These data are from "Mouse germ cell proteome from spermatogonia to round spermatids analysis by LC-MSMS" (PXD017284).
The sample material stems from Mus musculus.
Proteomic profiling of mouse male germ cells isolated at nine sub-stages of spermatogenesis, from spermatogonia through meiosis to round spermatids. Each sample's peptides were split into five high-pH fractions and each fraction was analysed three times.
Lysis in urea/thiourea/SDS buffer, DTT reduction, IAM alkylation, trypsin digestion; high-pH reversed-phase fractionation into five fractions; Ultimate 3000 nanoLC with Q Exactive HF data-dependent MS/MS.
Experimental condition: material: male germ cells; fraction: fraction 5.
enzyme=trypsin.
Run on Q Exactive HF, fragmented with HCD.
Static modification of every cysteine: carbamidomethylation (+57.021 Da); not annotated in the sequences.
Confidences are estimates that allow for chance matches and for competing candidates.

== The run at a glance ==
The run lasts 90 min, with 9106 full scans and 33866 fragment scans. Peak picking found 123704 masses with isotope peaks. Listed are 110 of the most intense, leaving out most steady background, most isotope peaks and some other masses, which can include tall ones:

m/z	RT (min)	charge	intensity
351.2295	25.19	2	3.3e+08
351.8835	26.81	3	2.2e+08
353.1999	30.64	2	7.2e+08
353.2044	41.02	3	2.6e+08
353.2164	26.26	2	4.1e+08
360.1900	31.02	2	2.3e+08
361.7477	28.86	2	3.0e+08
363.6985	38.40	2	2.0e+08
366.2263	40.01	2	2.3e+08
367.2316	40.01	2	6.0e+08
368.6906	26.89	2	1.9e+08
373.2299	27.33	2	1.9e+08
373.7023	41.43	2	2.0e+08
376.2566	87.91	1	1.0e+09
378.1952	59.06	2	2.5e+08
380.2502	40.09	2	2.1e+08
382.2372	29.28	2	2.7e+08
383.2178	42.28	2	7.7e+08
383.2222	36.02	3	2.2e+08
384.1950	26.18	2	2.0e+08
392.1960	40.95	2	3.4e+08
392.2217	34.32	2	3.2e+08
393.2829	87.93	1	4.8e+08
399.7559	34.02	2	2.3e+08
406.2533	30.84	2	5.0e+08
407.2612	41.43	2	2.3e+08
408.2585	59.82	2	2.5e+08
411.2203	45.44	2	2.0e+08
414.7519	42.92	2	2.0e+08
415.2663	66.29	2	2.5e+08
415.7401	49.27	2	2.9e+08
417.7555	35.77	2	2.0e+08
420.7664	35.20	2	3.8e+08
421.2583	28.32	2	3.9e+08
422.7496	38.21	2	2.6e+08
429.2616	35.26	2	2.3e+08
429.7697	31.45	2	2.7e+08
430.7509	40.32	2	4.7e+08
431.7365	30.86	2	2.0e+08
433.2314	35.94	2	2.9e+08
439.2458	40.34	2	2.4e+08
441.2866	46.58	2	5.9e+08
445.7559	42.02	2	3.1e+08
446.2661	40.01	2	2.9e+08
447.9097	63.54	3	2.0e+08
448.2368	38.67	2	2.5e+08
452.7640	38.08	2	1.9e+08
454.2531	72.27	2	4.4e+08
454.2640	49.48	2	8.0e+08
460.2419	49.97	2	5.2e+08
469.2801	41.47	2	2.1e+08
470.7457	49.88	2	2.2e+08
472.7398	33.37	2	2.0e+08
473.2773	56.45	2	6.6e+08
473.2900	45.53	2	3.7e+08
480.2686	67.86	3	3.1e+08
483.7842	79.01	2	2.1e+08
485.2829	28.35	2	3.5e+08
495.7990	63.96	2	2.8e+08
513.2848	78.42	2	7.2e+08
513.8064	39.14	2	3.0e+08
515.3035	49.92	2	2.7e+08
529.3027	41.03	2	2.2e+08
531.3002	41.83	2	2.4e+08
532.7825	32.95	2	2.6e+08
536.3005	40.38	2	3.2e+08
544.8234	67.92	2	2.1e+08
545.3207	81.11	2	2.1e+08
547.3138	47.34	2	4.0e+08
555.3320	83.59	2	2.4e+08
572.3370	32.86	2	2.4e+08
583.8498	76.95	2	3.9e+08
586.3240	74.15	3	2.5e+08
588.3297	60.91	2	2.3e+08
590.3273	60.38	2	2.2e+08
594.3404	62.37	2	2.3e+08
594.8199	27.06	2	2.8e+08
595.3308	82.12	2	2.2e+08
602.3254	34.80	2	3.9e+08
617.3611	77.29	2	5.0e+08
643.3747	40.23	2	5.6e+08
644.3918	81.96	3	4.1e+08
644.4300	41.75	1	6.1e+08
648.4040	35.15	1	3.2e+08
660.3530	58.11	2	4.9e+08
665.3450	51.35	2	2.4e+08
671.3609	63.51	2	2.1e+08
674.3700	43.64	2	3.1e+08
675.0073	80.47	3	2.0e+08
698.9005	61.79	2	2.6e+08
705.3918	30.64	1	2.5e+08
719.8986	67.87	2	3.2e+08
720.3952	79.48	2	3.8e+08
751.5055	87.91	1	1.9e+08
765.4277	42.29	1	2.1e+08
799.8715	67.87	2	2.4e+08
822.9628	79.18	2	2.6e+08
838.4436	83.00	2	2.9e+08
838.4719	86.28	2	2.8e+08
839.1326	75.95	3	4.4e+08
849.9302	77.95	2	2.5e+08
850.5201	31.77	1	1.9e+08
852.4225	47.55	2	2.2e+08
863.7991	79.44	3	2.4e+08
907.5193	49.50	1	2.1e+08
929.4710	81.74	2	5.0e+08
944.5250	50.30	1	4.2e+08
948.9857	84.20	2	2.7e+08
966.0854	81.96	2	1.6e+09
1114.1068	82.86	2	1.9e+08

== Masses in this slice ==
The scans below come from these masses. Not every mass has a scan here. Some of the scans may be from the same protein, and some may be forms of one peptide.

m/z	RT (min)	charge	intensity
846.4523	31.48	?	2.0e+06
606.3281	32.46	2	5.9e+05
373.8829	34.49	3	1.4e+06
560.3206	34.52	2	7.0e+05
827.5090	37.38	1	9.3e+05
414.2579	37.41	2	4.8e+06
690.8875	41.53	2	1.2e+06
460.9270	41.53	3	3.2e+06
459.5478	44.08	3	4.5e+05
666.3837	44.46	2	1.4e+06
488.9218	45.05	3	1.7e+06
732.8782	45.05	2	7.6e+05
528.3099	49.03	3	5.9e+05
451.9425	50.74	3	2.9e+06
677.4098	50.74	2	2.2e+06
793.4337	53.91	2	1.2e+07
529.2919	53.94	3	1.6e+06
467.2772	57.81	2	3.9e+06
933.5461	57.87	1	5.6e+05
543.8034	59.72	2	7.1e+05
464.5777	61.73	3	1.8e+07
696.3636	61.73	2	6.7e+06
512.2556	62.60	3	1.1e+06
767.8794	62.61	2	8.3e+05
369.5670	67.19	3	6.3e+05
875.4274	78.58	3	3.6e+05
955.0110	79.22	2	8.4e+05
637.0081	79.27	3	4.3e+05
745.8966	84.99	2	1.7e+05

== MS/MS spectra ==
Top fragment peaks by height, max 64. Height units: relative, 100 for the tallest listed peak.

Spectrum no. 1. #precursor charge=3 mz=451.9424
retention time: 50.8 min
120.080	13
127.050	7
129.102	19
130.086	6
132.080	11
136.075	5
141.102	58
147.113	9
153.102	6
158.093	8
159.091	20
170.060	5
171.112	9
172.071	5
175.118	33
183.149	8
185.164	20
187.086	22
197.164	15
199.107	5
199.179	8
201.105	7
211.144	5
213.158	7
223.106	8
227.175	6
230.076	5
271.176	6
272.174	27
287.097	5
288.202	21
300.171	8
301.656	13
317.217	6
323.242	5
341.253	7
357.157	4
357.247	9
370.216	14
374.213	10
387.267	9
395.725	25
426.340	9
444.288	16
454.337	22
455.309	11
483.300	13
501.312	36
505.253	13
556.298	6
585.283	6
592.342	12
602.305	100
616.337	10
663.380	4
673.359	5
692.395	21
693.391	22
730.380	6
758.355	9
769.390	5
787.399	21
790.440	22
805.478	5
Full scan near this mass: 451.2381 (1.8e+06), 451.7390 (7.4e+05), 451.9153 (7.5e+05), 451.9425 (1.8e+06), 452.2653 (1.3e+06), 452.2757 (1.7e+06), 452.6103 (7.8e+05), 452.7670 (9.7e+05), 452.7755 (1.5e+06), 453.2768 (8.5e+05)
Interpretation: KVLIIGGGDGGVLR (confident)
Fragment matches: y_1+ = 175.118 | y_2+ = 288.202 | y_3+ = 387.267 | y_4+ = 444.288 | y_5+ = 501.312 | y_6+ = 616.337 | y_7+ = 673.359 | y_8+ = 730.380 | y_9+ = 787.399 | b_3+ = 341.253 | b_4+ = 454.337 | y_1-NH3+ = 158.093 | y_2-NH3+ = 271.176 | y_9-H2O+ = 769.390 | b_2-NH3+ = 211.144 | b_3-H2O+ = 323.242 | a_4+ = 426.340 | int. GGG = 172.071 | int. GGD = 230.076 | int. GGGD = 287.097

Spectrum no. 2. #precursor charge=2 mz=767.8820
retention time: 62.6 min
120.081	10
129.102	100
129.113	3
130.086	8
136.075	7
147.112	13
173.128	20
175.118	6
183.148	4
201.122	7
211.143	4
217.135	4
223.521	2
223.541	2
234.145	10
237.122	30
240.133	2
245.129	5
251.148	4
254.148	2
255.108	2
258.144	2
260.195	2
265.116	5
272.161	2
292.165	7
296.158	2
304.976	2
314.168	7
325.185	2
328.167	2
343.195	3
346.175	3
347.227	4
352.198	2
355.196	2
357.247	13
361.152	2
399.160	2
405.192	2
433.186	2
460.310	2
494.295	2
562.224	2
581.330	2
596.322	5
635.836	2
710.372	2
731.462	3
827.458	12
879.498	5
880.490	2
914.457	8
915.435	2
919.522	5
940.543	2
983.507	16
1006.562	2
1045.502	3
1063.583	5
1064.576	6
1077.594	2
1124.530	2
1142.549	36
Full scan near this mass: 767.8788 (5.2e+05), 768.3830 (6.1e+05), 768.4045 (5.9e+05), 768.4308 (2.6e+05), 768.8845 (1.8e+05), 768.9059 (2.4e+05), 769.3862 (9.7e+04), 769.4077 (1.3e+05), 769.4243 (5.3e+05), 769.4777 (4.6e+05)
Interpretation: TYKPMGFESSFLK (confident)
Fragment matches: y_1+ = 147.112 | y_2+ = 260.195 | y_4+ = 494.295 | y_5+ = 581.330 | y_6+ = 710.372 | y_8+ = 914.457 | y_9+ = 1045.502 | y_10+ = 1142.549 | y_11++ = 635.836 | b_2+ = 265.116 | y_1-H2O+ = 129.102 | y_1-NH3+ = 130.086 | y_10-H2O+ = 1124.530 | a_2+ = 237.122 | int. PMGF = 433.186 | immonium F = 120.081 | immonium Y = 136.075

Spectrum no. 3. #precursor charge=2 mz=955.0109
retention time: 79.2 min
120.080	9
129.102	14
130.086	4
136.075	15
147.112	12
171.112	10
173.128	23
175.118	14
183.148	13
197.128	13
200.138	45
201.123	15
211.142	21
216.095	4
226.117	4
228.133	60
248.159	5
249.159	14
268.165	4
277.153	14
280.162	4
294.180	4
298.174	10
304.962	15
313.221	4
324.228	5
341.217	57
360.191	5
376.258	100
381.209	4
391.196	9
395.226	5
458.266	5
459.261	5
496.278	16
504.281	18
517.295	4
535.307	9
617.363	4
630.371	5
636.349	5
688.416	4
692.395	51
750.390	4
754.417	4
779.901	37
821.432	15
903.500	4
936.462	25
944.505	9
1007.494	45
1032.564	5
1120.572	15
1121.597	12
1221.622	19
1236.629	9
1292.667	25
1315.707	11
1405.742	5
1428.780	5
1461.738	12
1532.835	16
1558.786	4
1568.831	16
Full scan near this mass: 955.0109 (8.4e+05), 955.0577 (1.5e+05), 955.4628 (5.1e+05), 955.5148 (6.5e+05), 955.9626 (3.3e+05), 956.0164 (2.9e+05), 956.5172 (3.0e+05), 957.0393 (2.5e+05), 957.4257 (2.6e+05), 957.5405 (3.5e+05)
Interpretation: NLIYLATIADANTSSLTK (confident)
Fragment matches: y_1+ = 147.112 | y_2+ = 248.159 | y_5+ = 535.307 | y_6+ = 636.349 | y_7+ = 750.390 | y_8+ = 821.432 | y_9+ = 936.462 | y_10+ = 1007.494 | y_11+ = 1120.572 | y_12+ = 1221.622 | y_13+ = 1292.667 | y_14+ = 1405.742 | y_15+ = 1568.831 | b_2+ = 228.133 | b_3+ = 341.217 | b_4+ = 504.281 | b_5+ = 617.363 | b_14+ = 1461.738 | y_1-H2O+ = 129.102 | y_1-NH3+ = 130.086 | y_5-H2O+ = 517.295 | a_2+ = 200.138 | a_3+ = 313.221 | int. SL-CO = 173.128 | int. SL = 201.123 | int. NT = 216.095 | int. IY-CO = 249.159 | int. IY = 277.153 | immonium Y = 136.075

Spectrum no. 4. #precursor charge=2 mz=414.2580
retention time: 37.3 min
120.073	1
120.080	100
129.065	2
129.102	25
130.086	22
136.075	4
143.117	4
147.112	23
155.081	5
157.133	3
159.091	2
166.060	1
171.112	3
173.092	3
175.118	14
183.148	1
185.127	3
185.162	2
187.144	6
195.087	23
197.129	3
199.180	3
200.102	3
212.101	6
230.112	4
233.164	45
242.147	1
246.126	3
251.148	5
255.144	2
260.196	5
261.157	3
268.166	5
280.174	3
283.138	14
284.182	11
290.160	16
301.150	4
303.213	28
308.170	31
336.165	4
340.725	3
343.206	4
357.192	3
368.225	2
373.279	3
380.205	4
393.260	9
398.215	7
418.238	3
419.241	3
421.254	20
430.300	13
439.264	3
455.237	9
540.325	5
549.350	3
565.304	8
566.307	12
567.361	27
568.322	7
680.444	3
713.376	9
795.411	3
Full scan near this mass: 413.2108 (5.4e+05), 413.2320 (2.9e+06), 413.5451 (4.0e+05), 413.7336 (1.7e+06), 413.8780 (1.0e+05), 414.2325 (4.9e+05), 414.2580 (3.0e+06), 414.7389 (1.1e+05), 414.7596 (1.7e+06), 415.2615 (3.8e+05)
Interpretation: FIHGLIK (confident)
Fragment matches: y_1+ = 147.112 | y_2+ = 260.196 | y_3+ = 373.279 | y_4+ = 430.300 | y_5+ = 567.361 | y_5++ = 284.182 | y_6+ = 680.444 | y_6++ = 340.725 | b_2+ = 261.157 | b_3+ = 398.215 | b_4+ = 455.237 | b_5+ = 568.322 | y_1-H2O+ = 129.102 | y_1-NH3+ = 130.086 | b_3-H2O+ = 380.205 | a_2+ = 233.164 | a_5+ = 540.325 | int. GL-CO = 143.117 | int. GL = 171.112 | int. HG = 195.087 | int. IH = 251.148 | int. IHG = 308.170 | int. IHGL = 421.254 | immonium F = 120.080

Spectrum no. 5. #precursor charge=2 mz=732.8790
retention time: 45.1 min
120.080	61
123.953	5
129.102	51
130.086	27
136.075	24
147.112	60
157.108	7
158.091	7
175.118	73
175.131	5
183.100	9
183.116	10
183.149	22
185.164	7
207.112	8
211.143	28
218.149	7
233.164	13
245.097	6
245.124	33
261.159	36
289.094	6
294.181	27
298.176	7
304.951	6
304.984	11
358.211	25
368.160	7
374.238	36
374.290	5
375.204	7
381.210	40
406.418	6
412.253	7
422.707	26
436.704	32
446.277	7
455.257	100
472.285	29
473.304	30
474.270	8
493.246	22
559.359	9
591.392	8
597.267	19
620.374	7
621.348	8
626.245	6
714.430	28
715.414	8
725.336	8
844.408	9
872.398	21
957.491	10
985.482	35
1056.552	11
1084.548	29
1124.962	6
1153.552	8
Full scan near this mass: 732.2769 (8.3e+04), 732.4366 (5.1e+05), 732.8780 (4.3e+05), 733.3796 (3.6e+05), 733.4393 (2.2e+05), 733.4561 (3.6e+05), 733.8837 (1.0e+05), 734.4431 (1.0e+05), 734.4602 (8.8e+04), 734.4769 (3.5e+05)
Interpretation: RTHSDQFLVSFK (confident)
Fragment matches: y_1+ = 147.112 | y_2+ = 294.181 | y_3+ = 381.210 | b_5+ = 597.267 | b_6+ = 725.336 | b_7+ = 872.398 | b_7++ = 436.704 | b_8+ = 985.482 | b_8++ = 493.246 | b_9+ = 1084.548 | y_1-H2O+ = 129.102 | y_1-NH3+ = 130.086 | a_7+ = 844.408 | a_8+ = 957.491 | a_9+ = 1056.552 | immonium F = 120.080

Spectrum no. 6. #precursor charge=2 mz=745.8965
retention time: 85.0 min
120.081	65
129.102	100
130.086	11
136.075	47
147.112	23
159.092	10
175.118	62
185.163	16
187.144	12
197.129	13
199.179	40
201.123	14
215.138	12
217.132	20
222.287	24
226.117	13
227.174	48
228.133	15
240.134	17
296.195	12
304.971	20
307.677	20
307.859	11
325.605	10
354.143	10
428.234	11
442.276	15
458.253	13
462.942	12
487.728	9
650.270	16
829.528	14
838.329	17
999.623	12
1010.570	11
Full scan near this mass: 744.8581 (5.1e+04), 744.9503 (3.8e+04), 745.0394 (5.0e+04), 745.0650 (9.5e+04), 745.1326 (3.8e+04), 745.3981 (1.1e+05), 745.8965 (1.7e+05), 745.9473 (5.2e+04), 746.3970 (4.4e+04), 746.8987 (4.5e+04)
Interpretation: no peptide assigned

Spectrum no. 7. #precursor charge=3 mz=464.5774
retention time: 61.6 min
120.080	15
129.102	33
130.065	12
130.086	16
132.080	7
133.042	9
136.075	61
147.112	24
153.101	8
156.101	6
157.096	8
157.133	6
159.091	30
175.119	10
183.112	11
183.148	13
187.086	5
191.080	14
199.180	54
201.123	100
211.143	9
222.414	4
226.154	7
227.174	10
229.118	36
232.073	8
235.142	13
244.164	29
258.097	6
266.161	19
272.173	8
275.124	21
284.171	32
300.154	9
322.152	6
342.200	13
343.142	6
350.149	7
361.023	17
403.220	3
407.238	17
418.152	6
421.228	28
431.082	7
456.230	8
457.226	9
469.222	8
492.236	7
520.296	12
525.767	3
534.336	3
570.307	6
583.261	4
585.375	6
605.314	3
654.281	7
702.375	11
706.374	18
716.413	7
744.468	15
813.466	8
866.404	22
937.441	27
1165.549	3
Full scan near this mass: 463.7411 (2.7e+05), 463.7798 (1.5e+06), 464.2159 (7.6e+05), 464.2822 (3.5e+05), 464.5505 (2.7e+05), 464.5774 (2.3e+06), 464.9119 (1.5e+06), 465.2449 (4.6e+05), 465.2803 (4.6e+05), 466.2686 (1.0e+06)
Interpretation: ILDIACWVHHK (confident)
Fragment matches: y_1+ = 147.112 | y_2+ = 284.171 | y_3+ = 421.228 | y_4+ = 520.296 | y_5+ = 706.374 | y_6+ = 866.404 | y_7+ = 937.441 | y_7++ = 469.222 | y_8++ = 525.767 | y_9+ = 1165.549 | b_2+ = 227.174 | b_3+ = 342.200 | y_1-H2O+ = 129.102 | y_1-NH3+ = 130.086 | y_2-H2O+ = 266.161 | y_3-H2O+ = 403.220 | a_2+ = 199.180 | int. DIA = 300.154 | int. ACW = 418.152 | immonium C(cam) = 133.042 | immonium W = 159.091

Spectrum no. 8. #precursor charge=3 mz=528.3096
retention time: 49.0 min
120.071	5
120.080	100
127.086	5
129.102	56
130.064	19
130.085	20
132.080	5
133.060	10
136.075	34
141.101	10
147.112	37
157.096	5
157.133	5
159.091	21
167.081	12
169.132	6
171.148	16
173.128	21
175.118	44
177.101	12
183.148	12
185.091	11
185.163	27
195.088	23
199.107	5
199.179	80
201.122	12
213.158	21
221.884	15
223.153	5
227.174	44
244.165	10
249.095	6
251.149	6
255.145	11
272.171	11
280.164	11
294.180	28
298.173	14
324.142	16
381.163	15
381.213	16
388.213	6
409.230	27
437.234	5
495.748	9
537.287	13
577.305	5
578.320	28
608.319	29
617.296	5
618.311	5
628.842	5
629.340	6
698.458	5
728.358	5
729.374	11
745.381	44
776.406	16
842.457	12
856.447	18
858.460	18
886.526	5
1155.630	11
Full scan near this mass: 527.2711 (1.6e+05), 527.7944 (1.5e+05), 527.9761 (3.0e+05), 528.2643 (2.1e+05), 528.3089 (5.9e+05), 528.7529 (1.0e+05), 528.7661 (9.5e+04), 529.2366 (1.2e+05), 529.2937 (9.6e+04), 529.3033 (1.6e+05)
Interpretation: LLVTPSLLHAQPHR selected as M+1 (confident)
Fragment matches: y_1+ = 175.118 | y_3+ = 409.230 | y_4+ = 537.287 | y_5+ = 608.319 | y_6+ = 745.381 | y_7+ = 858.460 | y_10+ = 1155.630 | y_10++ = 578.320 | y_11++ = 628.842 | b_2+ = 227.174 | y_6-NH3+ = 728.358 | a_2+ = 199.179 | int. VTP-H2O = 280.164 | int. VTP = 298.173 | y_11++ M+1 = 629.340

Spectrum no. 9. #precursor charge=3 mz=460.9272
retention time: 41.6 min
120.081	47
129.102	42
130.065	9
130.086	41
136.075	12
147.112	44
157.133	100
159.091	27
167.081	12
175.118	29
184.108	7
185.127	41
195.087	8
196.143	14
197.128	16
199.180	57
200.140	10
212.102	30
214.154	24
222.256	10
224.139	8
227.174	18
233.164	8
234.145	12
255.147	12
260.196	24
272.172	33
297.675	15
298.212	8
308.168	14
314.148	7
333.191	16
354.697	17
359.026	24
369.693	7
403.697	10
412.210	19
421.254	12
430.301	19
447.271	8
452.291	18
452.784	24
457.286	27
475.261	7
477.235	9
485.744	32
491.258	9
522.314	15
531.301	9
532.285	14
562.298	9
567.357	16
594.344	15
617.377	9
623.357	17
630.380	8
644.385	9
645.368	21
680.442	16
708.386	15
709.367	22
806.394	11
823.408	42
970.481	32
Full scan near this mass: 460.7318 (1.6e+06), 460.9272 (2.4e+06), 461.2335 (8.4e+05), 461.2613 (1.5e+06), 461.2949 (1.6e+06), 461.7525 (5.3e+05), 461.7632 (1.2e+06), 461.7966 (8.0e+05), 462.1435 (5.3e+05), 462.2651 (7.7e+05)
Interpretation: AILIFN[Deamidated]NHGKPR (probable); else AILIFNN[Deamidated]HGKPR (unlikely)
Fragment matches for the first candidate: y_1+ = 175.118 | y_2+ = 272.172 | y_4+ = 457.286 | y_5+ = 594.344 | y_5++ = 297.675 | y_6+ = 708.386 | y_6++ = 354.697 | y_7+ = 823.408 | y_7++ = 412.210 | y_8+ = 970.481 | y_8++ = 485.744 | b_2+ = 185.127 | b_3+ = 298.212 | b_9++ = 491.258 | y_2-NH3+ = 255.147 | y_7-NH3++ = 403.697 | y_8-NH3++ = 477.235 | a_2+ = 157.133 | int. HG = 195.087 | int. IL-CO = 199.180 | int. IL = 227.174 | immonium F = 120.081

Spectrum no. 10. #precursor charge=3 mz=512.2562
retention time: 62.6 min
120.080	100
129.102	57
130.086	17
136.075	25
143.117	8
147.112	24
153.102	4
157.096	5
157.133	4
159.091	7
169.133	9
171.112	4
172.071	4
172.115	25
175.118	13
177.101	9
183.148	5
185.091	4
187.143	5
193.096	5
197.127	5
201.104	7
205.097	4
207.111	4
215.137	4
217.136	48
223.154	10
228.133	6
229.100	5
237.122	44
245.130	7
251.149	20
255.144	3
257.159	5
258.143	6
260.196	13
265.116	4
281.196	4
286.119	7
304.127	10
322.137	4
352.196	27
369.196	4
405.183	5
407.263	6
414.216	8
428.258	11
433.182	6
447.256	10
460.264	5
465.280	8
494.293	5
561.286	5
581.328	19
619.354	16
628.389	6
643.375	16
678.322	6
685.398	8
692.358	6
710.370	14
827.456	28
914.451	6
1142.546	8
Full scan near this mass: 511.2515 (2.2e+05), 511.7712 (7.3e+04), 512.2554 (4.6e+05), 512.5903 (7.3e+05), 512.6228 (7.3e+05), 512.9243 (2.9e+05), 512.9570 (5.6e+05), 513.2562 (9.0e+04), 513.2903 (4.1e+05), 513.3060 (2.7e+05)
The same neutral mass as scan 2, in a different charge state and at about the same time. Recurring here: scan 2's b_2+, y_1+, y_2+, y_4+, y_5+, y_6+, y_8+ and y_10+.
Interpretation: TYKPMGFESSFLK (confident)
Fragment matches: y_1+ = 147.112 | y_2+ = 260.196 | y_3+ = 407.263 | y_4+ = 494.293 | y_5+ = 581.328 | y_6+ = 710.370 | y_8+ = 914.451 | y_10+ = 1142.546 | b_2+ = 265.116 | b_6+ = 678.322 | y_1-H2O+ = 129.102 | y_1-NH3+ = 130.086 | y_6-H2O+ = 692.358 | a_2+ = 237.122 | int. PMG = 286.119 | int. SSF-H2O = 304.127 | int. SSF = 322.137 | int. KPMG = 414.216 | immonium F = 120.080 | immonium Y = 136.075

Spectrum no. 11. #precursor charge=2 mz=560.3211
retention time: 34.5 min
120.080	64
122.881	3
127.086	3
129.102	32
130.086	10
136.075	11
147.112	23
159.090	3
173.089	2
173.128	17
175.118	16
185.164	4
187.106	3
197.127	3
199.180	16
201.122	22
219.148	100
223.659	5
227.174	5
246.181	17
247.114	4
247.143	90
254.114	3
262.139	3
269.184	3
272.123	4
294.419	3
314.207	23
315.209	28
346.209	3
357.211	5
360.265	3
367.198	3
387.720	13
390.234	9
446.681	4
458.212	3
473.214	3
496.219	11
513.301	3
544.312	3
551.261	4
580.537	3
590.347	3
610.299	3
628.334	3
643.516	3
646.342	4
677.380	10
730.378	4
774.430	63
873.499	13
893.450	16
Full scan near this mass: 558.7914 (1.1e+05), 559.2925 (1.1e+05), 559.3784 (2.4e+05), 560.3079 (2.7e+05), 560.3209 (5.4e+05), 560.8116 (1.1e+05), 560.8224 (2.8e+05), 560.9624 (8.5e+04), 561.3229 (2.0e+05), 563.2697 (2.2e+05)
Interpretation: VFVPSSLKDK (confident)
Fragment matches: y_1+ = 147.112 | y_2+ = 262.139 | y_3+ = 390.234 | y_5+ = 590.347 | y_6+ = 677.380 | y_7+ = 774.430 | y_7++ = 387.720 | y_8+ = 873.499 | b_2+ = 247.143 | b_3+ = 346.209 | y_1-H2O+ = 129.102 | y_1-NH3+ = 130.086 | a_2+ = 219.148 | int. SL-CO = 173.128 | int. VP = 197.127 | int. SL = 201.122 | int. PSS-H2O = 254.114 | int. PSS = 272.123 | int. LKD = 357.211 | int. PSSLK = 513.301 | immonium F = 120.080

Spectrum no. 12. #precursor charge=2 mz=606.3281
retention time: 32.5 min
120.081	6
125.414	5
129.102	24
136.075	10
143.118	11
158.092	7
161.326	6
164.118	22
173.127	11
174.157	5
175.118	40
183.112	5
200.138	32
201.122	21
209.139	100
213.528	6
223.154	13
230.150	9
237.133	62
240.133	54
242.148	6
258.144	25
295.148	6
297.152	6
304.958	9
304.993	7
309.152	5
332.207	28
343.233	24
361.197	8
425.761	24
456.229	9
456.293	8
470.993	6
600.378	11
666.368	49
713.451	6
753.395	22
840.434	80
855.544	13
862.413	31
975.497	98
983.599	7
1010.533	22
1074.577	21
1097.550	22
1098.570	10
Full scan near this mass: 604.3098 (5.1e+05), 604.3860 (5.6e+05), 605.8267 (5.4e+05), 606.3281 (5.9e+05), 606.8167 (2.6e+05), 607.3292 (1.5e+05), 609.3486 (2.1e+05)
Interpretation: ISGISSPIGSHR selected as M+1 (confident)
Fragment matches: y_1+ = 175.118 | y_4+ = 456.229 | y_6+ = 666.368 | y_7+ = 753.395 | y_8+ = 840.434 | y_10+ = 1010.533 | b_2+ = 201.122 | b_3+ = 258.144 | y_1-NH3+ = 158.092 | y_2-NH3+ = 295.148 | b_2-H2O+ = 183.112 | b_3-H2O+ = 240.133 | a_2+ = 173.127 | a_3+ = 230.150

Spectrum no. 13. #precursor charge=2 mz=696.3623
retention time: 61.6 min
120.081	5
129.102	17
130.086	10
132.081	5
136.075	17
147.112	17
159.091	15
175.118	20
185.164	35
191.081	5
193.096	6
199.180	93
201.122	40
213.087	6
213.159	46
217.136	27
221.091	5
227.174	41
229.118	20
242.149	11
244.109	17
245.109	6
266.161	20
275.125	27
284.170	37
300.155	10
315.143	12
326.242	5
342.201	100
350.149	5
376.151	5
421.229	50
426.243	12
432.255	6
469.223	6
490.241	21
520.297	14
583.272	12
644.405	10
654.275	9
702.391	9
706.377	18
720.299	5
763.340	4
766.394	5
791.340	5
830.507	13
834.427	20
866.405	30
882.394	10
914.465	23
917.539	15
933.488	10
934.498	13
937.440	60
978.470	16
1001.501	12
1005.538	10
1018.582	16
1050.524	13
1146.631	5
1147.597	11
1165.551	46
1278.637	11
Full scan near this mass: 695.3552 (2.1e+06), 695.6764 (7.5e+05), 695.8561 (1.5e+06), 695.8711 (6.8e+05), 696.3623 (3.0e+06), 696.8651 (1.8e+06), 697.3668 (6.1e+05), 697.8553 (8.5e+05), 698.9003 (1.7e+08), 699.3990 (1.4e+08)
Same neutral mass as scan 7, in a different charge state and at about the same time. The peaks in common include scan 7's y_2+, y_3+, y_4+, y_5+, y_6+, y_7+, y_7++ and y_9+.
Interpretation: ILDIACWVHHK (confident)
Fragment matches: y_1+ = 147.112 | y_2+ = 284.170 | y_3+ = 421.229 | y_4+ = 520.297 | y_5+ = 706.377 | y_6+ = 866.405 | y_7+ = 937.440 | y_7++ = 469.223 | y_8+ = 1050.524 | y_9+ = 1165.551 | y_9++ = 583.272 | y_10+ = 1278.637 | b_2+ = 227.174 | b_3+ = 342.201 | y_1-H2O+ = 129.102 | y_1-NH3+ = 130.086 | y_2-H2O+ = 266.161 | a_2+ = 199.180 | int. LD-CO = 201.122 | int. LD = 229.118 | int. HH = 275.125 | int. DIA = 300.155 | immonium W = 159.091
Likely interfering peptide: MLQTSSVLVSGLR (2+), giving y_1+ = 175.118 | y_4+ = 432.255 | y_6+ = 644.405 | y_8+ = 830.507 | y_9+ = 917.539 | y_10+ = 1018.582

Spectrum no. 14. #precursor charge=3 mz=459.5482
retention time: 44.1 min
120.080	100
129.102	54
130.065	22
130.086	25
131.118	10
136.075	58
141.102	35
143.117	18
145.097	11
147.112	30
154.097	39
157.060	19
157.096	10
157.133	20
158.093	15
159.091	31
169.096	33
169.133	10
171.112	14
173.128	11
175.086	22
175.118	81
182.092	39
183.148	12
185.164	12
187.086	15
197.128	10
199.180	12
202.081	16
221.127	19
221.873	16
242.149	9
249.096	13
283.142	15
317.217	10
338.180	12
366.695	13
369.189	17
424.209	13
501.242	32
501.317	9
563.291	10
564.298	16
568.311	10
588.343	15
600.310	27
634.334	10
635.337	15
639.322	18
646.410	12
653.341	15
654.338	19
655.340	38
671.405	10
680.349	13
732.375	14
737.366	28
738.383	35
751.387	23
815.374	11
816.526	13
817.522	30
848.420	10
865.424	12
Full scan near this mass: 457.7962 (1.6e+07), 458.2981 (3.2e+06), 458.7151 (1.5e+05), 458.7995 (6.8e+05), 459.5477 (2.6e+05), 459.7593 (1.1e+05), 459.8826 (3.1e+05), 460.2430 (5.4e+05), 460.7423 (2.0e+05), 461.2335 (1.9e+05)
Interpretation: SNYFQHVYYR (confident)
Fragment matches: y_1+ = 175.118 | y_2+ = 338.180 | y_3+ = 501.242 | y_4+ = 600.310 | y_5+ = 737.366 | y_5++ = 369.189 | y_6+ = 865.424 | b_2+ = 202.081 | y_1-NH3+ = 158.093 | immonium F = 120.080 | immonium Y = 136.075

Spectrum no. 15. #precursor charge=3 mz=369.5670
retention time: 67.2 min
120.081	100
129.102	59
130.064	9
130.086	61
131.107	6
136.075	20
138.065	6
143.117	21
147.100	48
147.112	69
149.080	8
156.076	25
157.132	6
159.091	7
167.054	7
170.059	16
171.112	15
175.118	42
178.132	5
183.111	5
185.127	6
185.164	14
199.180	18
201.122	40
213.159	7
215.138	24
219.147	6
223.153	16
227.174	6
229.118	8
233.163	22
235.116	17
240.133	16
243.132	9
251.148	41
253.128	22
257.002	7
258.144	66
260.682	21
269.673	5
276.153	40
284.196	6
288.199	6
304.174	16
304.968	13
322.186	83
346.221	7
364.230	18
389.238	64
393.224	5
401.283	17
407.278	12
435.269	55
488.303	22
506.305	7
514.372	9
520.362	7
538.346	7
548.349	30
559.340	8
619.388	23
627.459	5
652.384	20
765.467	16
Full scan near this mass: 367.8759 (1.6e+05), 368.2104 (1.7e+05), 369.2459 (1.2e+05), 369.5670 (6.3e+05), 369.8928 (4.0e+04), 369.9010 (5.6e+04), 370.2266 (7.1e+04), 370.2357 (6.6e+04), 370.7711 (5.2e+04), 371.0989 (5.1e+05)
Interpretation: ALHLLAVLEK (confident)
Fragment matches: y_1+ = 147.112 | y_2+ = 276.153 | y_3+ = 389.238 | y_4+ = 488.303 | y_5+ = 559.340 | b_2+ = 185.127 | b_3+ = 322.186 | b_4+ = 435.269 | b_5+ = 548.349 | b_6+ = 619.388 | y_1-H2O+ = 129.102 | y_1-NH3+ = 130.086 | y_2-H2O+ = 258.144 | y_2-NH3++ = 130.064 | b_3-H2O+ = 304.174 | a_2+ = 157.132 | int. AV-CO = 143.117 | int. AV = 171.112 | int. VL-CO = 185.164 | int. LL-CO = 199.180 | int. VL = 213.159 | int. LE-CO = 215.138 | int. LH-CO = 223.153 | int. LL = 227.174 | int. LE = 243.132 | int. LH = 251.148 | int. LAV = 284.196 | int. LHL = 364.230

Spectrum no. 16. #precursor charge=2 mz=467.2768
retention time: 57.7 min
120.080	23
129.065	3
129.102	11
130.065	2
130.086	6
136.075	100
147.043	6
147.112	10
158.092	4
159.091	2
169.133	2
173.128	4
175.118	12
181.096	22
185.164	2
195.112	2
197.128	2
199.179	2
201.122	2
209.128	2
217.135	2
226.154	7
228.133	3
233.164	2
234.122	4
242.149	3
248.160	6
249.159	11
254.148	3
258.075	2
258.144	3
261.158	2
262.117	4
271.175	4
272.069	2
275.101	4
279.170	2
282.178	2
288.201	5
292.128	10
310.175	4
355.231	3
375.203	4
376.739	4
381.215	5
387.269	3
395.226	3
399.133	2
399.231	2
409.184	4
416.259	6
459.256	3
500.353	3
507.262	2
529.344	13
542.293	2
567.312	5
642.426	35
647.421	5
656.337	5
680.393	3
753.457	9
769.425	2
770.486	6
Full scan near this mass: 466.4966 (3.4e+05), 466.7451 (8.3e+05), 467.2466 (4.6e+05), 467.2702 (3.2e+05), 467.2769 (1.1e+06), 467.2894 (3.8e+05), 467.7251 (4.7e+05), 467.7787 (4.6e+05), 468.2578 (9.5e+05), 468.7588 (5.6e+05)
Interpretation: YQLLQLR (probable)
Fragment matches: y_1+ = 175.118 | y_2+ = 288.201 | y_3+ = 416.259 | y_4+ = 529.344 | y_5+ = 642.426 | y_6+ = 770.486 | b_2+ = 292.128 | y_1-NH3+ = 158.092 | y_2-NH3+ = 271.175 | y_3-NH3+ = 399.231 | y_6-NH3+ = 753.457 | b_2-NH3+ = 275.101 | int. QL = 242.149 | int. QLL = 355.231 | immonium Y = 136.075

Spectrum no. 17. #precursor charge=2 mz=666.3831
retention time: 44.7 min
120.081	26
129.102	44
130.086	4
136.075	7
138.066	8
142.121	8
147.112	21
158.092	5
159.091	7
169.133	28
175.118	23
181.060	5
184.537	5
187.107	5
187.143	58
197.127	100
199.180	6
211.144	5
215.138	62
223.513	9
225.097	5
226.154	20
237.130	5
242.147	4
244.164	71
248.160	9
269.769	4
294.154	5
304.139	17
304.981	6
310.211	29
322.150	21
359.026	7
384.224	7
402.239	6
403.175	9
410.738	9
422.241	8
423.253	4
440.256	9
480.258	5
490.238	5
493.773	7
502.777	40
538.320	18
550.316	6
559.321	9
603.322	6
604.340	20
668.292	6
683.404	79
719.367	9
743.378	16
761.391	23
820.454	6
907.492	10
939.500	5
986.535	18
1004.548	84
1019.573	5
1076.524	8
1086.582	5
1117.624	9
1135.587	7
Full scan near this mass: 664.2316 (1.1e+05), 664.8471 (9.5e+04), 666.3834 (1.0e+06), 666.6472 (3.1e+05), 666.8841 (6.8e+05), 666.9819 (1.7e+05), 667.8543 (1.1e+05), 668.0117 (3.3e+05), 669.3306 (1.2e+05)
Interpretation: ITLPSHPALGTPK (confident)
Fragment matches: y_1+ = 147.112 | y_2+ = 244.164 | y_4+ = 402.239 | y_7+ = 683.404 | y_8+ = 820.454 | y_8++ = 410.738 | y_9+ = 907.492 | y_10+ = 1004.548 | y_10++ = 502.777 | y_11+ = 1117.624 | y_11++ = 559.321 | b_2+ = 215.138 | y_1-H2O+ = 129.102 | y_1-NH3+ = 130.086 | y_2-H2O+ = 226.154 | y_4-H2O+ = 384.224 | y_10-H2O+ = 986.535 | y_10-H2O++ = 493.773 | y_11-H2O++ = 550.316 | b_2-H2O+ = 197.127 | b_3-H2O+ = 310.211 | a_2+ = 187.143 | int. LP = 211.144 | int. SH = 225.097 | int. ALG = 242.147 | int. PSH-H2O = 304.139 | int. PSH = 322.150 | int. PSHPA = 490.238 | int. PSHPAL = 603.322

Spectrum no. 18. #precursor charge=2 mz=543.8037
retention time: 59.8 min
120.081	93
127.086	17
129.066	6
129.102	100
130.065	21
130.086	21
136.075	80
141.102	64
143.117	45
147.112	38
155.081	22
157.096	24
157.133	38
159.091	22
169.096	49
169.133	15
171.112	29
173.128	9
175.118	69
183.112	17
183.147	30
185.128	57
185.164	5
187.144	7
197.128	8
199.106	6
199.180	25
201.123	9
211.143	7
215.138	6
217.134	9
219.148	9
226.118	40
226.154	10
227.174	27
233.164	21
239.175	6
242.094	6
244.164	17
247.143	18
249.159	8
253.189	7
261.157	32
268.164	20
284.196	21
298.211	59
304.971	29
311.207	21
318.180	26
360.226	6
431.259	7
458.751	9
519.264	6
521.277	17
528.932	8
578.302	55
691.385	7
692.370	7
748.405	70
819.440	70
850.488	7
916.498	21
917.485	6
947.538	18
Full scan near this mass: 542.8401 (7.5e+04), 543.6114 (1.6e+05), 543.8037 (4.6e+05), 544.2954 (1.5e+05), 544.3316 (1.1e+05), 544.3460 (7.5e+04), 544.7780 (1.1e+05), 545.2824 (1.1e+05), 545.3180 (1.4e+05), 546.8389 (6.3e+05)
Interpretation: GLPAGLGAFQR (confident)
Fragment matches: y_1+ = 175.118 | y_4+ = 521.277 | y_5+ = 578.302 | y_6+ = 691.385 | y_7+ = 748.405 | y_8+ = 819.440 | y_9+ = 916.498 | y_9++ = 458.751 | b_2+ = 171.112 | b_3+ = 268.164 | a_2+ = 143.117 | int. PAG = 226.118 | immonium F = 120.081

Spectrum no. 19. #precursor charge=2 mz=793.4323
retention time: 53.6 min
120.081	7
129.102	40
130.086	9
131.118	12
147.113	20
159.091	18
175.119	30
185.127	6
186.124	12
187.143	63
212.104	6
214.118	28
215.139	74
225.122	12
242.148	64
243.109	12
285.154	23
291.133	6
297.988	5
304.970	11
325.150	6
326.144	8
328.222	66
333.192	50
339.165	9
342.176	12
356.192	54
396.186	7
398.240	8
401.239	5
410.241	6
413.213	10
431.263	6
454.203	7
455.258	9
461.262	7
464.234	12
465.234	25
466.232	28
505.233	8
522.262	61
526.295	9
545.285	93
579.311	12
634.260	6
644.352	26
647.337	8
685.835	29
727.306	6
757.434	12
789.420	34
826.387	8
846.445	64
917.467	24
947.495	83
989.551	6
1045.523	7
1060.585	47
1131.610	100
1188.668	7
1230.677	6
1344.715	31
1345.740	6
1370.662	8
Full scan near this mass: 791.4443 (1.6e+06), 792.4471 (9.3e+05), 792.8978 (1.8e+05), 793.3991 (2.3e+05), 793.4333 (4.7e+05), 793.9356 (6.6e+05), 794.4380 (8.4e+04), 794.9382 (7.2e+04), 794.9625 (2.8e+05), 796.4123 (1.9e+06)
Interpretation: LQNVAITGPAVPYSR (confident)
Fragment matches: y_1+ = 175.119 | y_4+ = 522.262 | y_7+ = 789.420 | y_8+ = 846.445 | y_9+ = 947.495 | y_10+ = 1060.585 | y_11+ = 1131.610 | y_12+ = 1230.677 | y_13+ = 1344.715 | b_2+ = 242.148 | b_3+ = 356.192 | b_4+ = 455.258 | b_5+ = 526.295 | y_4-NH3+ = 505.233 | b_2-NH3+ = 225.122 | b_3-NH3+ = 339.165 | int. AI = 185.127 | int. NV-CO = 186.124 | int. IT-CO = 187.143 | int. NV = 214.118 | int. IT = 215.139 | int. QN = 243.109 | int. NVA = 285.154 | int. QNV = 342.176 | int. NVAI = 398.240 | int. QNVA = 413.213

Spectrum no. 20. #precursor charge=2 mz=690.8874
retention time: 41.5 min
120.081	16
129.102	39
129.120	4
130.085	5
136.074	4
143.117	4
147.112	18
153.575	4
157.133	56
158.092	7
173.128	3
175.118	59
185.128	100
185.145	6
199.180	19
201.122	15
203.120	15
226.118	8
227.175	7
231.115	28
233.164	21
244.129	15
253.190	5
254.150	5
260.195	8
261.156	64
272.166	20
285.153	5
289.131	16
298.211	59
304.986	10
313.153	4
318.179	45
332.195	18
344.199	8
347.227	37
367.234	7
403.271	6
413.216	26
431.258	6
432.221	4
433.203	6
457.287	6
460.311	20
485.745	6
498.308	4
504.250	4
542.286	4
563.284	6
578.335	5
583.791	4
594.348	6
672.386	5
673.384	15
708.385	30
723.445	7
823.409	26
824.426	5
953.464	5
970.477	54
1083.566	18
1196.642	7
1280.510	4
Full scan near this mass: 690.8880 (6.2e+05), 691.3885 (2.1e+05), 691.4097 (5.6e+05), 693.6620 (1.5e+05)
Same neutral mass as scan 9, at another charge and at about the same time. The peaks in common include that scan's b_3+, y_1+, y_4+, y_5+, y_6+, y_7+, y_8+ and y_8++.
Interpretation: AILIFN[Deamidated]NHGKPR (confident)
Fragment matches: y_1+ = 175.118 | y_4+ = 457.287 | y_5+ = 594.348 | y_6+ = 708.385 | y_7+ = 823.409 | y_8+ = 970.477 | y_8++ = 485.745 | y_9+ = 1083.566 | y_9++ = 542.286 | y_10+ = 1196.642 | b_2+ = 185.128 | b_3+ = 298.211 | b_6+ = 673.384 | y_1-NH3+ = 158.092 | y_8-NH3+ = 953.464 | a_2+ = 157.133 | int. IL-CO = 199.180 | int. IL = 227.175 | immonium F = 120.081

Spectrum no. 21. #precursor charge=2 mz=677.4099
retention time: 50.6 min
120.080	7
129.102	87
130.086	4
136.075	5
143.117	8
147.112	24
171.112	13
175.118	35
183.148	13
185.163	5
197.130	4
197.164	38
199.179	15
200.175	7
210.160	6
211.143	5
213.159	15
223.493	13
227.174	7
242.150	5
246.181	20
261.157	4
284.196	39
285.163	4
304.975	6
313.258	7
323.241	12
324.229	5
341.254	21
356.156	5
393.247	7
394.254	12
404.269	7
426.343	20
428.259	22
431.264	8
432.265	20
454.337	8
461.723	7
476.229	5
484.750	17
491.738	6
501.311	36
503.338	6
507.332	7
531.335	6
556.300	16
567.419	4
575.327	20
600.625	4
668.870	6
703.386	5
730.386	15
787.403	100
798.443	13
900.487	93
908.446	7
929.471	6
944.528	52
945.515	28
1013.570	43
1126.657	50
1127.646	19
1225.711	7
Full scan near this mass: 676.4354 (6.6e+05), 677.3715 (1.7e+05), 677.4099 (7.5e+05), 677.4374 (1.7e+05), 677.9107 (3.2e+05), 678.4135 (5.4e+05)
Same neutral mass as scan 1, at another charge and at about the same time. Recurring here: scan 1's b_3+, b_4+, y_1+, y_5+, y_8+ and y_9+.
Interpretation: KVLIIGGGDGGVLR (confident)
Fragment matches: y_1+ = 175.118 | y_5+ = 501.311 | y_8+ = 730.386 | y_9+ = 787.403 | y_10+ = 900.487 | y_11+ = 1013.570 | y_12+ = 1126.657 | b_3+ = 341.254 | b_4+ = 454.337 | b_5+ = 567.419 | b_2-H2O+ = 210.160 | b_2-NH3+ = 211.143 | b_3-H2O+ = 323.241 | b_3-NH3+ = 324.229 | a_2+ = 200.175 | a_3+ = 313.258 | a_4+ = 426.343 | int. IG-CO = 143.117 | int. IG = 171.112 | int. VL-CO = 185.163 | int. LI-CO = 199.179 | int. VL = 213.159 | int. LI = 227.174 | int. IIG = 284.196

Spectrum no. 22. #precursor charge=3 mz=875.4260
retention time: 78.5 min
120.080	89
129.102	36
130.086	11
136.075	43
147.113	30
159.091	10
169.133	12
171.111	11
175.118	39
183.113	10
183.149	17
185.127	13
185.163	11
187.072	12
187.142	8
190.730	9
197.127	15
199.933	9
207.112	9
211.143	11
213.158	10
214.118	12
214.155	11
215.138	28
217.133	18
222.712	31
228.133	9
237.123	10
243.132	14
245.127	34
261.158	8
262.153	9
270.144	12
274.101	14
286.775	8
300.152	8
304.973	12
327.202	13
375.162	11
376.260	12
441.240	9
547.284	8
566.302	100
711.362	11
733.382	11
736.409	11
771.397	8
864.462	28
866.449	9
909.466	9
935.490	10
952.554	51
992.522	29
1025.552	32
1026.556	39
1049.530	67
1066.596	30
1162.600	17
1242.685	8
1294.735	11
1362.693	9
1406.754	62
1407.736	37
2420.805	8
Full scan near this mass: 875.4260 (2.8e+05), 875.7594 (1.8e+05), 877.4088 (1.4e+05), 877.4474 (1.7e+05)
Interpretation: ADSFSSLASSYTPFLGGAGAGLPGGAHK selected as M+1 (probable)
Fragment matches: y_1+ = 147.113 | y_6+ = 566.302 | y_8+ = 736.409 | y_10+ = 864.462 | y_11+ = 935.490 | y_12+ = 992.522 | y_13+ = 1049.530 | y_16+ = 1406.754 | b_2+ = 187.072 | b_3+ = 274.101 | y_1-H2O+ = 129.102 | y_1-NH3+ = 130.086 | int. LGG = 228.133 | immonium F = 120.080 | immonium Y = 136.075

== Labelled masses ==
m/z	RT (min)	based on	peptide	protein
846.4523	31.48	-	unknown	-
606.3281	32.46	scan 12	ISGISSPIGSHR selected as M+1	Rlf
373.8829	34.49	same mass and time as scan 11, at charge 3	VFVPSSLKDK	Rlf
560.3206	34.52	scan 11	VFVPSSLKDK	Rlf
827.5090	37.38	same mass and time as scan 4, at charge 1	FIHGLIK	Dhx30
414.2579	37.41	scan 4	FIHGLIK	Dhx30
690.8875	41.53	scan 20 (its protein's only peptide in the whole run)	AILIFN[Deamidated]NHGKPR	Ap3s1 (rests on one peptide)
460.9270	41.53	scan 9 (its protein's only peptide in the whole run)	AILIFN[Deamidated]NHGKPR (site uncertain)	Ap3s1 (rests on one peptide)
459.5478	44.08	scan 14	SNYFQHVYYR	Rlf
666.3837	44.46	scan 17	ITLPSHPALGTPK	Sap130
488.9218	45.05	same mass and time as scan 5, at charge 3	RTHSDQFLVSFK	Atp5f1c
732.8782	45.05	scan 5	RTHSDQFLVSFK	Atp5f1c
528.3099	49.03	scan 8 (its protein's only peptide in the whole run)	LLVTPSLLHAQPHR selected as M+1	Rsbn1l (rests on one peptide)
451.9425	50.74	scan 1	KVLIIGGGDGGVLR	Srm
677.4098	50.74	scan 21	KVLIIGGGDGGVLR	Srm
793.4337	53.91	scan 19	LQNVAITGPAVPYSR	Nedd4
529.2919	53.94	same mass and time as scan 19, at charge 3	LQNVAITGPAVPYSR	Nedd4
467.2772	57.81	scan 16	YQLLQLR	-
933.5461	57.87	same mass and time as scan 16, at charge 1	YQLLQLR	-
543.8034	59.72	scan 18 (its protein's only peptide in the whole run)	GLPAGLGAFQR	Bahcc1 (rests on one peptide)
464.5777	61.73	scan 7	ILDIACWVHHK	Ctsd
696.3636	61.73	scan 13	ILDIACWVHHK	Ctsd
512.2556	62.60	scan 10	TYKPMGFESSFLK	Rlf
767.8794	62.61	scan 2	TYKPMGFESSFLK	Rlf
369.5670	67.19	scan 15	ALHLLAVLEK	Cnot10
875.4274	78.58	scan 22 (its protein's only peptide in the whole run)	ADSFSSLASSYTPFLGGAGAGLPGGAHK selected as M+1	Bahcc1 (rests on one peptide)
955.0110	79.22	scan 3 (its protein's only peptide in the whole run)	NLIYLATIADANTSSLTK	Ss18l2 (rests on one peptide)
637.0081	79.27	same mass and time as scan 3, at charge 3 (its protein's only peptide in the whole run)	NLIYLATIADANTSSLTK	Ss18l2 (rests on one peptide)
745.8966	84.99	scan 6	unknown	-

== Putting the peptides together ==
- Scans 2, 10, 11, 12 and 14: 4 peptides of Rearranged L-myc fusion sequence (Rlf, A2A7F4). These scans cover residues 927-936, 1261-1272, 1452-1461 and 1767-1779 of its 1918 residues.
- Scans 18 and 22: 2 peptides of BAH and coiled-coil domain-containing protein 1 (Bahcc1, Q3UHR0). These scans cover residues 1593-1603 and 2195-2222 of its 2643 residues.